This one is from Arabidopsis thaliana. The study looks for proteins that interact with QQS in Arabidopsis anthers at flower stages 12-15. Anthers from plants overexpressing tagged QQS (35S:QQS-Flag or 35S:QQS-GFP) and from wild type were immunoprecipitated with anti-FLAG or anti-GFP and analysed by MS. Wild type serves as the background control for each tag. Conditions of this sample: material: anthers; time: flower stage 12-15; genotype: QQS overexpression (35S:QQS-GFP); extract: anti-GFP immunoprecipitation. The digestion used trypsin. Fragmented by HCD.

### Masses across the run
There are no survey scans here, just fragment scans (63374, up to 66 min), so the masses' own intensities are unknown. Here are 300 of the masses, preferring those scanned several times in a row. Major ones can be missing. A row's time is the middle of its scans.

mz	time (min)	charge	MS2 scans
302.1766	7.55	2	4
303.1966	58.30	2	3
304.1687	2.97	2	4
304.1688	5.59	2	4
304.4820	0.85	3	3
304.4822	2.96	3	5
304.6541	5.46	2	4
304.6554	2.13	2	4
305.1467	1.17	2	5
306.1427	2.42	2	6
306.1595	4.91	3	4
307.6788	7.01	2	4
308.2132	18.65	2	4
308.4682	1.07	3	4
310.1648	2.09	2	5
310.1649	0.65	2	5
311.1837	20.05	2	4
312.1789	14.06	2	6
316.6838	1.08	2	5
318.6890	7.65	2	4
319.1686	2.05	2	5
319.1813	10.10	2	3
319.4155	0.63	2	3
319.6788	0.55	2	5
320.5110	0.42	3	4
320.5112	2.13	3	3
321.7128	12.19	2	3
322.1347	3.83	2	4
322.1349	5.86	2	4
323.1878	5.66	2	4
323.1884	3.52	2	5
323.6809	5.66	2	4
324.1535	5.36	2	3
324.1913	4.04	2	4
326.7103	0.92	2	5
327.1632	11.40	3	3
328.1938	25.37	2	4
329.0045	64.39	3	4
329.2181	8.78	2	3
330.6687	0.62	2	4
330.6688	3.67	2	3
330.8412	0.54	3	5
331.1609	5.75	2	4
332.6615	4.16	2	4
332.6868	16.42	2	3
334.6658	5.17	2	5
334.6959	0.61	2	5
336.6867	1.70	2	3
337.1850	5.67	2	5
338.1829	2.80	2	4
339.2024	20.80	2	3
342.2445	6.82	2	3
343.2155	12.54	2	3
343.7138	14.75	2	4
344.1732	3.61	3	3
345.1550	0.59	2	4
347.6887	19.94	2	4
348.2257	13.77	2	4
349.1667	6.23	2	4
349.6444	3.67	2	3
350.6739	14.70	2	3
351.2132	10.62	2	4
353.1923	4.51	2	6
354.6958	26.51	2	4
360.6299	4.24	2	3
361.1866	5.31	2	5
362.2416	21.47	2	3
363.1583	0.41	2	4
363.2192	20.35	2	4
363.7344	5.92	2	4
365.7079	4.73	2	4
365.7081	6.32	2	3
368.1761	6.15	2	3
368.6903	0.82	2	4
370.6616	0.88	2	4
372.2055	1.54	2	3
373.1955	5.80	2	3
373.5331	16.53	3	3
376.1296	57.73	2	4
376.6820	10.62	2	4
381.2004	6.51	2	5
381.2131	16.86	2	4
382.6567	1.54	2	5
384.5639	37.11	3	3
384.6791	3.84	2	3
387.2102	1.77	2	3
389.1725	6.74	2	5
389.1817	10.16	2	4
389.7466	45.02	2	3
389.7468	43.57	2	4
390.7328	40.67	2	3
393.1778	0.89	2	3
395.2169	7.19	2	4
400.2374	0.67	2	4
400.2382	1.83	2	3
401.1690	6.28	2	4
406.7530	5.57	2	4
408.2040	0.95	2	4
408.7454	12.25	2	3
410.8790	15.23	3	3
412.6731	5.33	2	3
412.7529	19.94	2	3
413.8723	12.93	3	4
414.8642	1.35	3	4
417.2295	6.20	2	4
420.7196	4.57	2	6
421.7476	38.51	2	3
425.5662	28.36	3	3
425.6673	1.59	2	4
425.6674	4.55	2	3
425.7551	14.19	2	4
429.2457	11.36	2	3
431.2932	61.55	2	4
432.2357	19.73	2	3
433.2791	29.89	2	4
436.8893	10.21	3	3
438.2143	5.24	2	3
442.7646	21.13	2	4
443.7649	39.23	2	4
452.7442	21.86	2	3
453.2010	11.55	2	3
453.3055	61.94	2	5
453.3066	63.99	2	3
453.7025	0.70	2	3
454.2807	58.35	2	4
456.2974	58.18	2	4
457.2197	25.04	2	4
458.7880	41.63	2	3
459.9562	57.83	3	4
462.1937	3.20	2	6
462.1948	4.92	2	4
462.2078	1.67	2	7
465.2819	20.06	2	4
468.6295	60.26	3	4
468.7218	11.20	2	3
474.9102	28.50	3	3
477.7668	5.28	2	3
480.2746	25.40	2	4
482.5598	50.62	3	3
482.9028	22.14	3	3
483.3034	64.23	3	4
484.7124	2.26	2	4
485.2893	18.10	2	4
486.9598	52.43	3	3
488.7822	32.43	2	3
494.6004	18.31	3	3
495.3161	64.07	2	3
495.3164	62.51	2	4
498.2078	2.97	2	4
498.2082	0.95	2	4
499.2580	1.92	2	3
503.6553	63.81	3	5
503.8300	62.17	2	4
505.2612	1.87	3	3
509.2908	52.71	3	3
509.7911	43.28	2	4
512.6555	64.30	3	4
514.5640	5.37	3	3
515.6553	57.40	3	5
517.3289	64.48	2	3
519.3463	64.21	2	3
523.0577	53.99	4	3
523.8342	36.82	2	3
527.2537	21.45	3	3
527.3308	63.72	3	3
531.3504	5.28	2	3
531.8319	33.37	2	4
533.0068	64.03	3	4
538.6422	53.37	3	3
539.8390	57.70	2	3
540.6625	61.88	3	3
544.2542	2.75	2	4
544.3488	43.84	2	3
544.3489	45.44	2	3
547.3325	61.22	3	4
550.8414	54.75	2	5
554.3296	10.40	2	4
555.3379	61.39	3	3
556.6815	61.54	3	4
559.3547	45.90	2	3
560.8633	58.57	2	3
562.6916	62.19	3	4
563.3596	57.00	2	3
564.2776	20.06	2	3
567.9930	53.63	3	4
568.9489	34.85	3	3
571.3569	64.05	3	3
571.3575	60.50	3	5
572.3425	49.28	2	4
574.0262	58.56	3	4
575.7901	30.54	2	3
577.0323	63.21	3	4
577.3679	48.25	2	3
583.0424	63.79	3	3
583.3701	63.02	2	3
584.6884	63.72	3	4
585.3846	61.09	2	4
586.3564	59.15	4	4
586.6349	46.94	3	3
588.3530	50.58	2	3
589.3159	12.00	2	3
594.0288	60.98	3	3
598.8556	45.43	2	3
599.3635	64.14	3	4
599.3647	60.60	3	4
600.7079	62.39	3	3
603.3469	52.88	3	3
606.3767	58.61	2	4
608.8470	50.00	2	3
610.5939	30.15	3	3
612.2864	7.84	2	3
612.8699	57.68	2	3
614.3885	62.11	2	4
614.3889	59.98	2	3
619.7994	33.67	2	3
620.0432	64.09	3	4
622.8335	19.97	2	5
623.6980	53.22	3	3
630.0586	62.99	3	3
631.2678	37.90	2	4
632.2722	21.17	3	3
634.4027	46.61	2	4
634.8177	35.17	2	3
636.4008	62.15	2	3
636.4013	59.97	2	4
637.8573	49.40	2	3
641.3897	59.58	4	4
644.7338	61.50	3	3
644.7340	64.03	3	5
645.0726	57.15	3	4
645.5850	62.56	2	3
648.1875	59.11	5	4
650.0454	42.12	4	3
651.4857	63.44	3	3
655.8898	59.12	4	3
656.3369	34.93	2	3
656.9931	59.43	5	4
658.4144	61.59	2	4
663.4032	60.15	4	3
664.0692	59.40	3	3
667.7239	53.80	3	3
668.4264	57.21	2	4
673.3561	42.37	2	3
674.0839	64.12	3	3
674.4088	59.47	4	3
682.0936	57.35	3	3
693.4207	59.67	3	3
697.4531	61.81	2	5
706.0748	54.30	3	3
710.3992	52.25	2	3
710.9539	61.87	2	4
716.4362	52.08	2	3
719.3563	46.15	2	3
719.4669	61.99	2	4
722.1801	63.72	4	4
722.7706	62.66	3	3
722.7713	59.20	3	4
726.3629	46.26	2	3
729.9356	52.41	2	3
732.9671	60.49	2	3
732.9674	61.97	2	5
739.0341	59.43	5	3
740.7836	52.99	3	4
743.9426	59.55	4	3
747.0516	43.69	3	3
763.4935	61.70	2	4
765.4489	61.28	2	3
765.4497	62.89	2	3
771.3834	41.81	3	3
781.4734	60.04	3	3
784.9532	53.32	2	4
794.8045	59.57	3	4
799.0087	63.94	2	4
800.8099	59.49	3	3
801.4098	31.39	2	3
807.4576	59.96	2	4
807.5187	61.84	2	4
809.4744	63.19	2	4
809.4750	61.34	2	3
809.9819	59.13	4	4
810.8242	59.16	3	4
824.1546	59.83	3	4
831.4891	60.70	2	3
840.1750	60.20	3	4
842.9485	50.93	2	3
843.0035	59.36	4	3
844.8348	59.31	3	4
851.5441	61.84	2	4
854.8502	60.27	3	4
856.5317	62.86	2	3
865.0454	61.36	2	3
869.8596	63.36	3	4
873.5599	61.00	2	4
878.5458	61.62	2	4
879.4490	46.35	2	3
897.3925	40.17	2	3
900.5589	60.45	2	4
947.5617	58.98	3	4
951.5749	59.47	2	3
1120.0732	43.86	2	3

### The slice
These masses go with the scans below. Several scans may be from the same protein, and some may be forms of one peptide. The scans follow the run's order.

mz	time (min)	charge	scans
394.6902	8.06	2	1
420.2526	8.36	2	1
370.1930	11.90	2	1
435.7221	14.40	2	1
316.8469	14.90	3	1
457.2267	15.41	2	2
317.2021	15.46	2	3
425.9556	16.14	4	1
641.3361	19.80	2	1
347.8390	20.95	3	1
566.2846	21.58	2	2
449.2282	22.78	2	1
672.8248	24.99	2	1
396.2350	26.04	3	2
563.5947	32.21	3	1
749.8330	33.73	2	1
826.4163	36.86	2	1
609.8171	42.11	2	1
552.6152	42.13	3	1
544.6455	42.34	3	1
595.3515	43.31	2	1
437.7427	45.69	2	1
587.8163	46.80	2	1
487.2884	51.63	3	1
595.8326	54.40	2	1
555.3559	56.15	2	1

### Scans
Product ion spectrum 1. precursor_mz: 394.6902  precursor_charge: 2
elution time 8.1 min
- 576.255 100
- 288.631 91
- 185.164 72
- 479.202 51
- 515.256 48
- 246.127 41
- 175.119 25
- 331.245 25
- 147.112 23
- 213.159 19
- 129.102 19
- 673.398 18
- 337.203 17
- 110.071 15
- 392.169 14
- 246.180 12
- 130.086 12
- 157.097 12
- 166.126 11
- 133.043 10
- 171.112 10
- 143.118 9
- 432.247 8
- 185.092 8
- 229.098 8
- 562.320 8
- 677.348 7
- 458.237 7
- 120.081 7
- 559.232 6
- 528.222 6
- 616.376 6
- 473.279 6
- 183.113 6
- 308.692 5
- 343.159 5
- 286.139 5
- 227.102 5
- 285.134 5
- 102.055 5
Identified fragments:
  175.119 y1 +R
  458.237 y4 +GPE
  515.256 y5 +G
  133.043 a1
  246.127 a2
  102.055 imm(E)
Putative IDs: {"C[+57.0215]LGGPER": "fairly high"}
Protein: V-type proton ATPase catalytic subunit A (VHA-A, O23654)

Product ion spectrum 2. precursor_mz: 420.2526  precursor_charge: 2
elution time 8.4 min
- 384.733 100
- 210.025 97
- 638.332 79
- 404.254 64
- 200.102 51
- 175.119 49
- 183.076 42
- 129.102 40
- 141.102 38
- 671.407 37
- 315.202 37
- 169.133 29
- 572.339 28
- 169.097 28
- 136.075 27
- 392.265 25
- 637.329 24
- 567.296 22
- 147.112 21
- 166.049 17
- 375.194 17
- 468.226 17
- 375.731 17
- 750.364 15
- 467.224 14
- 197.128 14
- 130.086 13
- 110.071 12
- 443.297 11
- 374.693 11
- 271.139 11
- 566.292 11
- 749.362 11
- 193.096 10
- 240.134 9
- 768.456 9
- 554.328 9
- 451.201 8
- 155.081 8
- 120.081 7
Identified fragments:
  147.112 y1 +K
  315.202 y3 +PA
  443.297 y4 +K
  572.339 y5 +E
  671.407 y6 +V
  768.456 y7 +P
  384.733 y7++
  169.097 b2 +AP
  129.102 y1-H2O
  130.086 y1-NH3
  554.328 y5-H2O
  375.731 y7-H2O++
  141.102 a2
Putative IDs: {"APVEKPAK": "high"}
Protein: Large ribosomal subunit protein eL6z (RPL6A, Q9FZ76)

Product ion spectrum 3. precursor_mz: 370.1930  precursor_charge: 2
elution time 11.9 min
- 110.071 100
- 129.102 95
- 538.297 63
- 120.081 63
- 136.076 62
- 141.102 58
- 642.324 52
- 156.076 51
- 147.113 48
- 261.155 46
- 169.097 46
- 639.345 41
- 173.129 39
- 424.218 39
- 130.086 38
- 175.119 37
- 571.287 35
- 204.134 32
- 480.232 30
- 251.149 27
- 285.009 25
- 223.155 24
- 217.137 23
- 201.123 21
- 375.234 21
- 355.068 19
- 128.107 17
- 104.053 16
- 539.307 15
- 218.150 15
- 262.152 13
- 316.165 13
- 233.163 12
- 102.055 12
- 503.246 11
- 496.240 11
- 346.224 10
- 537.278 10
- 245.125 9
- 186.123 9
Identified fragments:
  147.113 y1 +K
  204.134 y2 +G
  261.155 y3 +G
  424.218 y4 +Y
  571.287 y5 +F
  642.324 y6 +A
  169.097 b2 +PA
  316.165 b3 +F
  129.102 y1-H2O
  130.086 y1-NH3
  186.123 y2-H2O
  141.102 a2
  120.081 imm(F)
  136.076 imm(Y)
Putative IDs: {"PAFYGGK": "high"}
Protein: V-type proton ATPase catalytic subunit A (VHA-A, O23654)

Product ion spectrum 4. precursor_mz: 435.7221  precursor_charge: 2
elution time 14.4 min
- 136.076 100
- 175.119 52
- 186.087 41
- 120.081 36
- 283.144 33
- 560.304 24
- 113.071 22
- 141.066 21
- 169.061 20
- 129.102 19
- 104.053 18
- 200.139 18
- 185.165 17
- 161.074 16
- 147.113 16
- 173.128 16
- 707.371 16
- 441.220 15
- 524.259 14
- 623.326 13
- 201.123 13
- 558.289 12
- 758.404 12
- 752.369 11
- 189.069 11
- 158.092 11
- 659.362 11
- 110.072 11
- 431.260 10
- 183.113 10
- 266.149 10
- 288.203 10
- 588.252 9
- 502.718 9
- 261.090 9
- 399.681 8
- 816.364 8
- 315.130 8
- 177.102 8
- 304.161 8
Identified fragments:
  147.113 y1 +K
  431.260 y4 +ANV
  560.304 y5 +E
  707.371 y6 +F
  129.102 y1-H2O
  283.144 a2
  315.130 int(EAN)
  120.081 imm(F)
  136.076 imm(Y)
Putative IDs: {"YFEANVK": "high"}
Protein: DEAD-box ATP-dependent RNA helicase 38 (RH38, Q93ZG7)

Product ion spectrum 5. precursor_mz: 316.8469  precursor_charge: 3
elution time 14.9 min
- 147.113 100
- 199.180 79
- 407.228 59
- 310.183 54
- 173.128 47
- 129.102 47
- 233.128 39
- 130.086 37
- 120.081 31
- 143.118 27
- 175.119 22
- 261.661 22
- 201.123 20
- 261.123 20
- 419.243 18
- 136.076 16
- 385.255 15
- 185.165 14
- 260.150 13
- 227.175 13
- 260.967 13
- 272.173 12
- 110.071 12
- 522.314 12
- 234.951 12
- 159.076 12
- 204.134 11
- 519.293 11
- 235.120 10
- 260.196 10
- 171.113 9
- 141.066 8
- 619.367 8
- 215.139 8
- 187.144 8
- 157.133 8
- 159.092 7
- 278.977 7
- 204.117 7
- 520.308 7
Identified fragments:
  175.119 y1 +R
  272.173 y2 +P
  385.255 y3 +L
  522.314 y4 +H
  261.661 y4++
  619.367 y5 +P
  310.183 y5++
  215.139 b2 +IT
  187.144 a2
  110.071 imm(H)
Putative IDs: {"ITDPHLPR": "high"}
Protein: Acyl-CoA hydrolase 2 (ACH2, F4HU51)

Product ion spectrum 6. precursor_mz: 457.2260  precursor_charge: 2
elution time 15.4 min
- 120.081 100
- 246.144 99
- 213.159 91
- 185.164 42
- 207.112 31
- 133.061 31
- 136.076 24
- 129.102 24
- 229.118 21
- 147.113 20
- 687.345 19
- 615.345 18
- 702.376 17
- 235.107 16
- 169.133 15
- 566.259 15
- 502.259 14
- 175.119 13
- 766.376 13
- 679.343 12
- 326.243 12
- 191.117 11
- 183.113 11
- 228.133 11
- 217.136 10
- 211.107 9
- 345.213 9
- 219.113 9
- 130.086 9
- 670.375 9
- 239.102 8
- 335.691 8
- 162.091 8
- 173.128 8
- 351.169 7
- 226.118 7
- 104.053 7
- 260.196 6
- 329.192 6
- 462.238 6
Identified fragments:
  147.113 y1 +K
  351.169 y3 +GM[+15.9949]
  566.259 y5 +SQ
  679.343 y6 +L
  766.376 y7 +S
  235.107 b2 +FS
  129.102 y1-H2O
  130.086 y1-NH3
  502.259 y5-CH4SO
  615.345 y6-CH4SO
  702.376 y7-CH4SO
  207.112 a2
  104.053 imm(M)
  120.081 imm(F)
Putative IDs: {"FSLSQGM[+15.9949]K": "fairly high"}
Protein: Large ribosomal subunit protein eL6z (RPL6A, Q9FZ76)

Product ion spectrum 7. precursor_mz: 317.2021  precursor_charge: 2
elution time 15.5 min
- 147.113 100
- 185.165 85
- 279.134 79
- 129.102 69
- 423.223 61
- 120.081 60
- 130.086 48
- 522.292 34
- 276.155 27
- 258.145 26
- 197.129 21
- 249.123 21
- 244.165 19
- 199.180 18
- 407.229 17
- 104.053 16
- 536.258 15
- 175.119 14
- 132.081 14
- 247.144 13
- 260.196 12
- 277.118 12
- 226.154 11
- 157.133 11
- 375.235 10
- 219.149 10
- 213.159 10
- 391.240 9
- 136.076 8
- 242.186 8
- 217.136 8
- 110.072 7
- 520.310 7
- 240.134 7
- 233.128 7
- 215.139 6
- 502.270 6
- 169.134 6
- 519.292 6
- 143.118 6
Identified fragments: nothing assigned
Putative IDs: unidentified

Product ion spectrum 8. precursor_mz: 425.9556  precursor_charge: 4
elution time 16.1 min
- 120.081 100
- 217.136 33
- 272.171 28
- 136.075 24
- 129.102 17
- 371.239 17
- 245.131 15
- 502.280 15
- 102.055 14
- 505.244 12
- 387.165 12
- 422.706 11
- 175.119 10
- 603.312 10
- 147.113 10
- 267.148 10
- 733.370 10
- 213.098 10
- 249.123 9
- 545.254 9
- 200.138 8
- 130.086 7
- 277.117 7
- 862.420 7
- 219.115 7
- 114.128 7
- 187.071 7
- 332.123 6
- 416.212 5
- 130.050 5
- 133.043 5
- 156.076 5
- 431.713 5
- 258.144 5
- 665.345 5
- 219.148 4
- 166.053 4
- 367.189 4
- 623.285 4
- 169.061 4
Identified fragments:
  147.113 y1 +K
  267.148 y4++ +KEE
  733.370 y6 +AE
  367.189 y6++
  245.131 y6+++
  862.420 y7 +E
  431.713 y7++
  505.244 y8++ +F
  416.212 b4
  545.254 b5 +E
  129.102 y1-H2O
  130.086 y1-NH3
  258.144 y2-H2O
  422.706 y7-H2O++
  169.061 int(EG-H2O)
  187.071 int(EG)
  249.123 int(EF-CO)
  277.117 int(EF)
  102.055 imm(E)
  120.081 imm(F)
Putative IDs: {"KTEGEFFEAEKEEK": "high"}
Protein: Large ribosomal subunit protein eL6z (RPL6A, Q9FZ76) (or a close relative)

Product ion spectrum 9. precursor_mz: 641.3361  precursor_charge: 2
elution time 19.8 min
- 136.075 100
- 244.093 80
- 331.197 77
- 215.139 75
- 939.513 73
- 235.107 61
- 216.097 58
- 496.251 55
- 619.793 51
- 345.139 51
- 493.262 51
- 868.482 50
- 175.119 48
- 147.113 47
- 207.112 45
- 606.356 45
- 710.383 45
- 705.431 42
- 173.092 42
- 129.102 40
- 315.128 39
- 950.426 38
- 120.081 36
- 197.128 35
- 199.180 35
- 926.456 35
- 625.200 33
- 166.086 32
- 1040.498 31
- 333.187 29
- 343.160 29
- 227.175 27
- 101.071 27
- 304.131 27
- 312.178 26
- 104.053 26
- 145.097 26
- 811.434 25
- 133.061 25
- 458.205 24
Identified fragments:
  147.113 y1 +K
  493.262 y5
  868.482 y8 +YVI
  939.513 y9 +A
  343.160 b3 +VN[+0.9840]Q
  129.102 y1-H2O
  315.128 int(N[+0.9840]QA)
  101.071 imm(Q)
  136.075 imm(Y)
Putative IDs: {"VN[+0.9840]QAYVIGTSTK": "fairly high"}
Protein: Large ribosomal subunit protein eL6z (RPL6A, Q9FZ76) (or a close relative)

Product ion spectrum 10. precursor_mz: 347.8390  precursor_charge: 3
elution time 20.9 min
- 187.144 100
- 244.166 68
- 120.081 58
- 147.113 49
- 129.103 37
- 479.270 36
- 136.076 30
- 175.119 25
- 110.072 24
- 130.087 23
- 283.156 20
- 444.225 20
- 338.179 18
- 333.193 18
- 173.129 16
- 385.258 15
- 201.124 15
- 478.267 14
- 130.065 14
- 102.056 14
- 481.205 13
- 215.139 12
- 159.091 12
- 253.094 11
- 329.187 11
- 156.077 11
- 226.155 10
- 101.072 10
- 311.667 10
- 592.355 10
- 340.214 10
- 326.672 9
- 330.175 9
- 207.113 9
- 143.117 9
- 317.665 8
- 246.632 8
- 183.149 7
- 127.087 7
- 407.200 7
Identified fragments:
  147.113 y1 +K
  333.193 y2 +W
  407.200 y6++
  481.205 b4
  129.103 y1-H2O
  130.087 y1-NH3
  444.225 y3-H2O
  201.124 a2
  338.179 a3
  102.056 imm(E)
  110.072 imm(H)
  159.091 imm(W)
Putative IDs: {"DLHDVEWK": "high"}
Protein: Auxin response factor 8 (ARF8, Q9FGV1)

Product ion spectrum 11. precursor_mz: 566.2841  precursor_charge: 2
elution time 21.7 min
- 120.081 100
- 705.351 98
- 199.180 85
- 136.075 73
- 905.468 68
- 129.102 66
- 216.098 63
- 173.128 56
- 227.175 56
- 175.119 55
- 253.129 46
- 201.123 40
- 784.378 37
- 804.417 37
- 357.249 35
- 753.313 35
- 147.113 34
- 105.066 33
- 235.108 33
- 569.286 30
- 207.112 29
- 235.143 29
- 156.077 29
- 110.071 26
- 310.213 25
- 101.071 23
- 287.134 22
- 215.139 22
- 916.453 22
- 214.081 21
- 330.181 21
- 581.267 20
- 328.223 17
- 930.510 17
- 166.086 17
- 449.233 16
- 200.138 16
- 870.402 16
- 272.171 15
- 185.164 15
Against scan 6, the neutral mass is about 218.12 Da heavier. Shared peaks include scan 6's b2. Shifted by that mass: that scan's y3 to 569.286 (y5 here), y5 to 784.378 (y7 here).
Identified fragments:
  156.077 y1 +H
  253.129 y2 +P
  569.286 y5 +GMK
  784.378 y7 +SQ
  449.233 y8++ +L
  235.108 b2 +FS
  330.181 b3-H2O
  207.112 a2
  101.071 imm(Q)
  110.071 imm(H)
  120.081 imm(F)
Putative IDs: {"FSLSQGMKPH": "high"}
Protein: Large ribosomal subunit protein eL6z (RPL6A, Q9FZ76)

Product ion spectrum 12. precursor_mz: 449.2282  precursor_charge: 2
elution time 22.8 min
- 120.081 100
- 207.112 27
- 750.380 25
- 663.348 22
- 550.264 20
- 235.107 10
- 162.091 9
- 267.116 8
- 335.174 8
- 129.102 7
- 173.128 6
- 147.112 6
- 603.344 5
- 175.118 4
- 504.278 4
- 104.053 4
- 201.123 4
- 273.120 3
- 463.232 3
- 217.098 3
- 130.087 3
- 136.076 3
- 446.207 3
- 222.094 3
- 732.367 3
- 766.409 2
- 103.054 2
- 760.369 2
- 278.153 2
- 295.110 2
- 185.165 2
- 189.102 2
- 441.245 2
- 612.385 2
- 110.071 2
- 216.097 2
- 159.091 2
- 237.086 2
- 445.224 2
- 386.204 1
Against scan 6, this peptide measures about 16.00 Da lighter. Shared peaks include that scan's b2 and y1. Shifted by that mass: scan 6's y3 to 335.174, y5 to 550.264, y6 to 663.348, y7 to 750.380.
Identified fragments:
  147.112 y1 +K
  278.153 y2 +M
  335.174 y3 +G
  463.232 y4 +Q
  550.264 y5 +S
  663.348 y6 +L
  750.380 y7 +S
  235.107 b2 +FS
  129.102 y1-H2O
  130.087 y1-NH3
  445.224 y4-H2O
  446.207 y4-NH3
  732.367 y7-H2O
  217.098 b2-H2O
  207.112 a2
  173.128 int(SL-CO)
  201.123 int(SL)
  216.097 int(SQ)
  273.120 int(SQG)
  386.204 int(LSQG)
  104.053 imm(M)
  120.081 imm(F)
Putative IDs: {"FSLSQGMK": "high"}
Protein: Large ribosomal subunit protein eL6z (RPL6A, Q9FZ76)

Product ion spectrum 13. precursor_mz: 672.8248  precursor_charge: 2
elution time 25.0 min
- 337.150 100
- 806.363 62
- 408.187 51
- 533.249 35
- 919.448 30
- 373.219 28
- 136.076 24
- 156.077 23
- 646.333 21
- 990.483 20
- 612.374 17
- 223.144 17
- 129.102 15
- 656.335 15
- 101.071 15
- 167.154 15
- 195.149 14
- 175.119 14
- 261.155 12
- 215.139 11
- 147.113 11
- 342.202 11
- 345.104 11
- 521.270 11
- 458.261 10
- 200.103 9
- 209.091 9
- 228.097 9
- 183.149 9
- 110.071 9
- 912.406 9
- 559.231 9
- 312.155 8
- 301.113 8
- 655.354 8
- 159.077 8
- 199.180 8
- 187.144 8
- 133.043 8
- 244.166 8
Identified fragments:
  175.119 y1 +R
  373.219 y3 +PT
  533.249 y4 +C[+57.0215]
  646.333 y5 +I
  806.363 y6 +C[+57.0215]
  919.448 y7 +L
  990.483 y8 +A
  209.091 b2-H2O
  337.150 b3-H2O
  408.187 b4-H2O
  521.270 b5-H2O
  200.103 int(QA)
  101.071 imm(Q)
  133.043 imm(C(cam))
Putative IDs: {"EPQALC[+57.0215]IC[+57.0215]PTR": "high"}
Protein: DEAD-box ATP-dependent RNA helicase 38 (RH38, Q93ZG7)

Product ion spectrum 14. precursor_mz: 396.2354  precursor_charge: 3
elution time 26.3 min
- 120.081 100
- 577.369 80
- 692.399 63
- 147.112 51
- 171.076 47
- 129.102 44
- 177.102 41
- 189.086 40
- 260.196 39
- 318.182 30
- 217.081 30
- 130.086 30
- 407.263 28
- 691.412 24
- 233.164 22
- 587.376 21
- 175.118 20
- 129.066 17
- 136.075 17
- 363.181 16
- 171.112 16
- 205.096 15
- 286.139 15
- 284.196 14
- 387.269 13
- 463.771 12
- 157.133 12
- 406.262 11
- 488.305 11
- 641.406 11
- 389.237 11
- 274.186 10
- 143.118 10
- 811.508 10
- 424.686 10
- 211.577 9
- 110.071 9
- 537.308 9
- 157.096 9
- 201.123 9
Identified fragments:
  147.112 y1 +K
  260.196 y2 +L
  641.406 y5 +QRP
  811.508 y7 +GI
  406.262 y7++
  463.771 y8++ +D
  537.308 y9++ +F
  129.102 y1-H2O
  130.086 y1-NH3
  233.164 a2
  286.139 int(DGI)
  120.081 imm(F)
Putative IDs: {"IFDGIQRPLK": "high"}
Protein: V-type proton ATPase catalytic subunit A (VHA-A, O23654)

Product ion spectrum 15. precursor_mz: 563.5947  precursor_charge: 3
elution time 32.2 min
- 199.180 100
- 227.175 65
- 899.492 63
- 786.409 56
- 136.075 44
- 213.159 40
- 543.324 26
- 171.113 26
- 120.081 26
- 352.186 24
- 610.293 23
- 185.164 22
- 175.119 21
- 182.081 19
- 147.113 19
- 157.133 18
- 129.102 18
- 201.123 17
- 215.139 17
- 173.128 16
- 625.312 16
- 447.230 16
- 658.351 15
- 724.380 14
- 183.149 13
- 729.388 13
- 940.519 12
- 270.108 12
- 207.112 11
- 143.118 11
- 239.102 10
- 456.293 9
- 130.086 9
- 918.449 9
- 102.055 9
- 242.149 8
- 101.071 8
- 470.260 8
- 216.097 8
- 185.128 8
Identified fragments: nothing assigned
Putative IDs: no confident match

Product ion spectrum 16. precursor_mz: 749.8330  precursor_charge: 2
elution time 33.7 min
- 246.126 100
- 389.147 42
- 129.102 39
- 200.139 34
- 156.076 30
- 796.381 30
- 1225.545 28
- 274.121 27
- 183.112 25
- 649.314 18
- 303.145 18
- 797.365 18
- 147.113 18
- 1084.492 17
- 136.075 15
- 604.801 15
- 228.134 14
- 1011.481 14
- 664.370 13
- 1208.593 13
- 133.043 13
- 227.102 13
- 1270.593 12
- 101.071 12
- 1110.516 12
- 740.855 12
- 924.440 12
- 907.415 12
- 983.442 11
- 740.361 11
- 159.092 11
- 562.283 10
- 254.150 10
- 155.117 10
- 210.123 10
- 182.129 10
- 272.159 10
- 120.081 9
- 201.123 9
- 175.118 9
Identified fragments:
  147.113 y1 +K
  562.283 y6
  649.314 y7 +S
  796.381 y8 +F
  924.440 y9 +Q
  1110.516 y10 +W
  1225.545 y11 +D
  274.121 b2 +C[+57.0215]I
  389.147 b3 +D
  129.102 y1-H2O
  200.139 y2-H2O
  201.123 y2-NH3
  272.159 y3-NH3
  907.415 y9-NH3
  133.043 a1
  246.126 a2
  101.071 imm(Q)
  120.081 imm(F)
  159.092 imm(W)
Putative IDs: {"C[+57.0215]IDWQFSGSEAAK": "high"}
Protein: Cystine lyase CORI3 (CORI3, Q9SUR6)
Likely co-fragmented peptide: QVSVTWDAYEATK (2+), giving b2 228.134, y7 797.365, y8 983.442, y9 1084.492, y11 1270.593

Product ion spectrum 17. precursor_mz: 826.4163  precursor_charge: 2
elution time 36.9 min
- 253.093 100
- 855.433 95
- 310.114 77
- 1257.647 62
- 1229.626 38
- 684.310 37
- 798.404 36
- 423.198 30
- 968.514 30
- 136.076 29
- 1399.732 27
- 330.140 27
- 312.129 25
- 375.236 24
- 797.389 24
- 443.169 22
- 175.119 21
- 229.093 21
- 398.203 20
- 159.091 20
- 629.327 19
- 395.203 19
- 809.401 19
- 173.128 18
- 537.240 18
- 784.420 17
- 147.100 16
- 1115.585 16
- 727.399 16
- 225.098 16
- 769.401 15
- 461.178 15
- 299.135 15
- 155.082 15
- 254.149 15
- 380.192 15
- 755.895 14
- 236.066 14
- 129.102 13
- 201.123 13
Identified fragments:
  175.119 y1 +R
  375.236 y3 +SI
  798.404 y7
  855.433 y8 +G
  968.514 y9 +I
  1115.585 y10 +F
  1229.626 y11 +N
  1399.732 y13 +GI
  253.093 b2 +DH
  310.114 b3 +G
  423.198 b4 +I
  537.240 b5 +N
  684.310 b6 +F
  797.389 b7 +I
  225.098 a2
  395.203 a4
  769.401 a7
  155.082 int(GP)
  173.128 int(SI-CO)
  201.123 int(SI)
Putative IDs: {"DHGINFIGPNPDSIR": "high"}
Protein: Biotin carboxylase, chloroplastic (CAC2, O04983)

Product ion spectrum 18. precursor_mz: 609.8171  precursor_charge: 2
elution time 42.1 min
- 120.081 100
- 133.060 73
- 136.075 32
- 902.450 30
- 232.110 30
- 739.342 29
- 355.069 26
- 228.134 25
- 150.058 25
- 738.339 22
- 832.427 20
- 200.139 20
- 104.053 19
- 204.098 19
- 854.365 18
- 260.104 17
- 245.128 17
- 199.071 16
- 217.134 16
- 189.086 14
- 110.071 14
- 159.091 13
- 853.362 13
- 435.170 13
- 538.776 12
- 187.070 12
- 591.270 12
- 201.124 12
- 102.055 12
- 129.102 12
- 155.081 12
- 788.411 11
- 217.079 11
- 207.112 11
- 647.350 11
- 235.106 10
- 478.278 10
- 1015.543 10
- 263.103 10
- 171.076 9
Identified fragments:
  133.060 y1 +N
  204.098 y2 +A
  228.134 b2 +NI
  478.278 b4 +IH
  788.411 b6 +FY
  902.450 b7 +N
  1015.543 b8 +L
  187.070 y2-NH3
  200.139 a2
  110.071 imm(H)
  120.081 imm(F)
  136.075 imm(Y)
Putative IDs: {"NIIHFYNLAN": "high"}
Protein: V-type proton ATPase catalytic subunit A (VHA-A, O23654)

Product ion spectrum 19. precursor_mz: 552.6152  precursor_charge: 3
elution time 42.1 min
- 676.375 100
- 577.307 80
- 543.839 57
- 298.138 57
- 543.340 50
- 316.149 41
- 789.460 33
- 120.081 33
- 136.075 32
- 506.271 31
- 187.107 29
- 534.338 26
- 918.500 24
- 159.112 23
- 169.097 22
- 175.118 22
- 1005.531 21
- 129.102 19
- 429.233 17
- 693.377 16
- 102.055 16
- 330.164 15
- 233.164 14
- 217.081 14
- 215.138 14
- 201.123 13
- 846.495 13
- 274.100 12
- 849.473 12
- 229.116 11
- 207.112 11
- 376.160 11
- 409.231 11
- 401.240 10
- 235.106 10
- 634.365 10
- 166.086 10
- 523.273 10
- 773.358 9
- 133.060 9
Identified fragments:
  175.118 y1 +R
  409.231 y3 +PH
  523.273 y4 +N
  693.377 y6 +GL
  849.473 y8 +GV
  274.100 b3 +ASD
  120.081 imm(F)
Putative IDs: {"ASDLIFC[+57.0215]GVGLNPHR": "fairly high"}
Protein: Acyl-CoA hydrolase 2 (ACH2, F4HU51)

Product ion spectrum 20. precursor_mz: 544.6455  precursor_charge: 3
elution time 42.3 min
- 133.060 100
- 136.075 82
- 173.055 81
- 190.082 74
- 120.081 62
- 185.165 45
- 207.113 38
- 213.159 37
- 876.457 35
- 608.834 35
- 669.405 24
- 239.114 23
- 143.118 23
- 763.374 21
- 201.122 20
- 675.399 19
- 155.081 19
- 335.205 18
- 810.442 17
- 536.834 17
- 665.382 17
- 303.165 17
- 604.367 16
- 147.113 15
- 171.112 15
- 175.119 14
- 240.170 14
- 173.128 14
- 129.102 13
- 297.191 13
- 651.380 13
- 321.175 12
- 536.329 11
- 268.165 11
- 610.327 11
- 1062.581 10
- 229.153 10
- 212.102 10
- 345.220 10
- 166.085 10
Identified fragments:
  133.060 y1 +N
  190.082 y2 +G
  303.165 y3 +L
  239.114 b2 +TH
  1062.581 b10
  608.834 b12++ +PG
  665.382 b13++ +I
  173.055 y2-NH3
  610.327 y7-NH3
  212.102 int(GPG)
  268.165 int(LGP)
Putative IDs: {"THKPLSVELGPGILGN": "medium"}
Protein: V-type proton ATPase catalytic subunit A (VHA-A, O23654), if the peptide is right

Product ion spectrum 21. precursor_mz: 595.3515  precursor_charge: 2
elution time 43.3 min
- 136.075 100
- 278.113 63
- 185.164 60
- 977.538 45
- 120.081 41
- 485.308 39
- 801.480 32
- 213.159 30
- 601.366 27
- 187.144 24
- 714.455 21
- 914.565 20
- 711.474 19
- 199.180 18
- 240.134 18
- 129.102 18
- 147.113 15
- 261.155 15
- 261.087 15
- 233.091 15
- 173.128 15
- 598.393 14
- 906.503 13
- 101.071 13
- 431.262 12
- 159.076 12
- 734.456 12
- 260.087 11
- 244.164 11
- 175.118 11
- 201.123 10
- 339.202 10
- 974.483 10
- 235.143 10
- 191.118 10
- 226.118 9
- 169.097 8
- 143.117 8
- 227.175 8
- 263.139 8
Identified fragments:
  175.118 y1 +R
  734.456 y6
  906.503 y8 +GD
  977.538 y9 +A
  213.159 b2 +LV
  185.164 a2
  260.087 int(GDS)
  120.081 imm(F)
Putative IDs: {"LVAGDSVIFIR": "fairly high"}
Protein: Auxin response factor 8 (ARF8, Q9FGV1)

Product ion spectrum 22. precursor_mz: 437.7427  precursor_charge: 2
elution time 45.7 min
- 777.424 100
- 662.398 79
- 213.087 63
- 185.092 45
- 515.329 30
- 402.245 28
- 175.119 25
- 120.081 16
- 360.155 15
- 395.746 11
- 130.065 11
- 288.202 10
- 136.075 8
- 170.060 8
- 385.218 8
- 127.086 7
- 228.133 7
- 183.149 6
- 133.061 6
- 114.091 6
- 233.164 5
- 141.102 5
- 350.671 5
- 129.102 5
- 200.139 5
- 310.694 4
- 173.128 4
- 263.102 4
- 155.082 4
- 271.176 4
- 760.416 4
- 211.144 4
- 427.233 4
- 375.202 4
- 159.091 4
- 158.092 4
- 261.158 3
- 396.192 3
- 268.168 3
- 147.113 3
Identified fragments:
  175.119 y1 +R
  288.202 y2 +I
  402.245 y3 +N
  515.329 y4 +I
  662.398 y5 +F
  777.424 y6 +D
  213.087 b2 +PD
  360.155 b3 +F
  158.092 y1-NH3
  271.176 y2-NH3
  385.218 y3-NH3
  185.092 a2
  200.139 int(IN-CO)
  228.133 int(IN)
  233.164 int(FI-CO)
  261.158 int(FI)
  263.102 int(DF)
  375.202 int(FIN)
  120.081 imm(F)
Putative IDs: {"PDFINIR": "high"}
Protein: V-type proton ATPase catalytic subunit A (VHA-A, O23654)

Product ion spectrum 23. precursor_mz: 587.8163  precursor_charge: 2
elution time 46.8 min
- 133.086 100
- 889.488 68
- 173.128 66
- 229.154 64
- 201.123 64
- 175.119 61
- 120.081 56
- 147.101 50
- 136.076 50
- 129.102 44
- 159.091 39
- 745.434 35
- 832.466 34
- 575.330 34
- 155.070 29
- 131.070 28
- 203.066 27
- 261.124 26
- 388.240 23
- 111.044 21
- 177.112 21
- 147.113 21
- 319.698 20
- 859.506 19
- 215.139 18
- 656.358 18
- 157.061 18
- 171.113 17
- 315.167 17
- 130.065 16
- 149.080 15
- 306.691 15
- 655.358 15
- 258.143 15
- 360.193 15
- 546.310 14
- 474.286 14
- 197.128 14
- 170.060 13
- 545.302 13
Identified fragments:
  175.119 y1 +R
  474.286 y3 +WL
  575.330 y4 +T
  745.434 y6 +GL
  832.466 y7 +S
  889.488 y8 +G
  258.143 a3
  315.167 int(LGSG)
  159.091 imm(W)
Putative IDs: {"GDLGSGLTWLR": "high"}
Protein: Auxin response factor 8 (ARF8, Q9FGV1)

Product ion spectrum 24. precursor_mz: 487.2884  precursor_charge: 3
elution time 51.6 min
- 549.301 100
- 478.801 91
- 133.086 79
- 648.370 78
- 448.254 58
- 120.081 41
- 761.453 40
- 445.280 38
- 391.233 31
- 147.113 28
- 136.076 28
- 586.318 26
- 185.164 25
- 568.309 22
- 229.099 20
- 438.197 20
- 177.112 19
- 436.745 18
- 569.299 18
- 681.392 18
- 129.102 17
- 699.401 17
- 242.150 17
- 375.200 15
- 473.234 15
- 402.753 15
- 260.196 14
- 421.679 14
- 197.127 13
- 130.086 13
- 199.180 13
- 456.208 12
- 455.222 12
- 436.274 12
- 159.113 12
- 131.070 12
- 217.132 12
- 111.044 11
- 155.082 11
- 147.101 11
Identified fragments:
  147.113 y1 +K
  391.233 y3 +PF
  448.254 y4 +G
  549.301 y5 +T
  648.370 y6 +V
  761.453 y7 +L
  242.150 b2 +QL
  473.234 b5 +SSG
  586.318 b6 +L
  699.401 b7 +L
  129.102 y1-H2O
  130.086 y1-NH3
  455.222 b5-H2O
  456.208 b5-NH3
  568.309 b6-H2O
  681.392 b7-H2O
  155.082 int(GP)
  120.081 imm(F)
Putative IDs: {"QLSSGLLLVTGPFK": "high"}
Protein: Large ribosomal subunit protein eL6z (RPL6A, Q9FZ76)

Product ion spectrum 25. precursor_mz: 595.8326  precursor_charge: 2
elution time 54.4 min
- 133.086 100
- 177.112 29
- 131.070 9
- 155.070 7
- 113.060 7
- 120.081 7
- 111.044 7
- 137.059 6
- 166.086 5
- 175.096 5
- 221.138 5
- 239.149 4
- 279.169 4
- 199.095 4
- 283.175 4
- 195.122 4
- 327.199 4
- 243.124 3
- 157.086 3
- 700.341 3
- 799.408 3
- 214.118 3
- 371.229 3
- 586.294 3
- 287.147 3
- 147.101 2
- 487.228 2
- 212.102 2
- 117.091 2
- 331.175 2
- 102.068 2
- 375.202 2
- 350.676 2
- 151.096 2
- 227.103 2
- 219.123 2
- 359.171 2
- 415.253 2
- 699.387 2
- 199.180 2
Identified fragments:
  166.086 y1 +F
  279.169 y2 +L
  214.118 b2 +VN
  700.341 b6
  799.408 b7 +V
  283.175 a3
  120.081 imm(F)
Putative IDs: {"VNPNFQVLLF": "fairly high"}
Protein: DEAD-box ATP-dependent RNA helicase 38 (RH38, Q93ZG7)

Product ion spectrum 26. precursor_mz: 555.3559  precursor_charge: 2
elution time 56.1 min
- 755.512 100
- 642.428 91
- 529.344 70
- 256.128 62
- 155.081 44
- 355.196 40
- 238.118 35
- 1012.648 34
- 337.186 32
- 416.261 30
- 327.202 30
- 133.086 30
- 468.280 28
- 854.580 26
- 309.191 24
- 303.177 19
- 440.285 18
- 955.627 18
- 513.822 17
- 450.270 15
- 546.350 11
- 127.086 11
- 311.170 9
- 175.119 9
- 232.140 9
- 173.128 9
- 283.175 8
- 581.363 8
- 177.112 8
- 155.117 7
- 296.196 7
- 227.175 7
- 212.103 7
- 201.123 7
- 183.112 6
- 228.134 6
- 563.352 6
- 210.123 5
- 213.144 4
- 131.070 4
Identified fragments:
  175.119 y1 +R
  232.140 y2 +G
  303.177 y3 +A
  416.261 y4 +L
  529.344 y5 +I
  642.428 y6 +I
  755.512 y7 +L
  854.580 y8 +V
  955.627 y9 +T
  1012.648 y10 +G
  155.081 b2 +PG
  256.128 b3 +T
  355.196 b4 +V
  468.280 b5 +L
  581.363 b6 +I
  238.118 b3-H2O
  337.186 b4-H2O
  450.270 b5-H2O
  563.352 b6-H2O
  127.086 a2
  228.134 a3
  327.202 a4
  440.285 a5
  546.350 prec-H2O++
  173.128 int(TV-CO)
  183.112 int(TV-H2O)
  201.123 int(TV)
  227.175 int(LI)
Putative IDs: {"PGTVLIILAGR": "high"}
Protein: Large ribosomal subunit protein eL6z (RPL6A, Q9FZ76) (or a close relative)

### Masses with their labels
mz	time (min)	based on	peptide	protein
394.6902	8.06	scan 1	C[+57.0215]LGGPER	VHA-A
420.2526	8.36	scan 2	APVEKPAK	RPL6A
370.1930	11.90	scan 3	PAFYGGK	VHA-A
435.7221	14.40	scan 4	YFEANVK	RH38
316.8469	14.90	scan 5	ITDPHLPR	ACH2
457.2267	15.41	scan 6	FSLSQGM[+15.9949]K	RPL6A
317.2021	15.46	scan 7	unknown	-
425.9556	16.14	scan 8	KTEGEFFEAEKEEK	RPL6A (or a close relative)
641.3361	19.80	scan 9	VN[+0.9840]QAYVIGTSTK	RPL6A (or a close relative)
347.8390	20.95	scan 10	DLHDVEWK	ARF8
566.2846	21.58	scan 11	FSLSQGMKPH	RPL6A
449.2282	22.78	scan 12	FSLSQGMK	RPL6A
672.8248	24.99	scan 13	EPQALC[+57.0215]IC[+57.0215]PTR	RH38
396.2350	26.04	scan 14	IFDGIQRPLK	VHA-A
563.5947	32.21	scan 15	unknown	-
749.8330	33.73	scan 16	C[+57.0215]IDWQFSGSEAAK	CORI3
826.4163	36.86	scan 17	DHGINFIGPNPDSIR	CAC2
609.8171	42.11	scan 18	NIIHFYNLAN	VHA-A
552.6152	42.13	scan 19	ASDLIFC[+57.0215]GVGLNPHR	ACH2
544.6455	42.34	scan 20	THKPLSVELGPGILGN (uncertain)	VHA-A, if the peptide is right
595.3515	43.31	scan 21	LVAGDSVIFIR	ARF8
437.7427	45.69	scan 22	PDFINIR	VHA-A
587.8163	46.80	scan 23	GDLGSGLTWLR	ARF8
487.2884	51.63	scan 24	QLSSGLLLVTGPFK	RPL6A
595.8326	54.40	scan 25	VNPNFQVLLF	RH38
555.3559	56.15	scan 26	PGTVLIILAGR	RPL6A (or a close relative)

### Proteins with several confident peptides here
- Scans 1, 3, 14, 18 and 22: 5 peptides of V-type proton ATPase catalytic subunit A (VHA-A, O23654). These scans cover residues 2-8, 101-110, 397-403, 473-479 and 546-555 of its 623 residues. Scan 20 may belong here too.
- Scans 2, 6, 8, 9, 11, 12, 24 and 26: 7 peptides of Large ribosomal subunit protein eL6z (RPL6A, Q9FZ76). These scans cover residues 56-63, 91-101, 112-125, 134-145, 171-184 and 220-229 of its 233 residues. 3 of the peptides could also come from a close relative.
- Scans 4, 13 and 25: 3 peptides of DEAD-box ATP-dependent RNA helicase 38 (RH38, Q93ZG7). These scans cover residues 162-172, 270-279 and 467-473 of its 496 residues.
- Scans 5 and 19: 2 peptides of Acyl-CoA hydrolase 2 (ACH2, F4HU51). These scans cover residues 268-275 and 335-349 of its 427 residues.
- Scans 10, 21 and 23: 3 peptides of Auxin response factor 8 (ARF8, Q9FGV1). These scans cover residues 170-177, 204-214 and 388-398 of its 811 residues.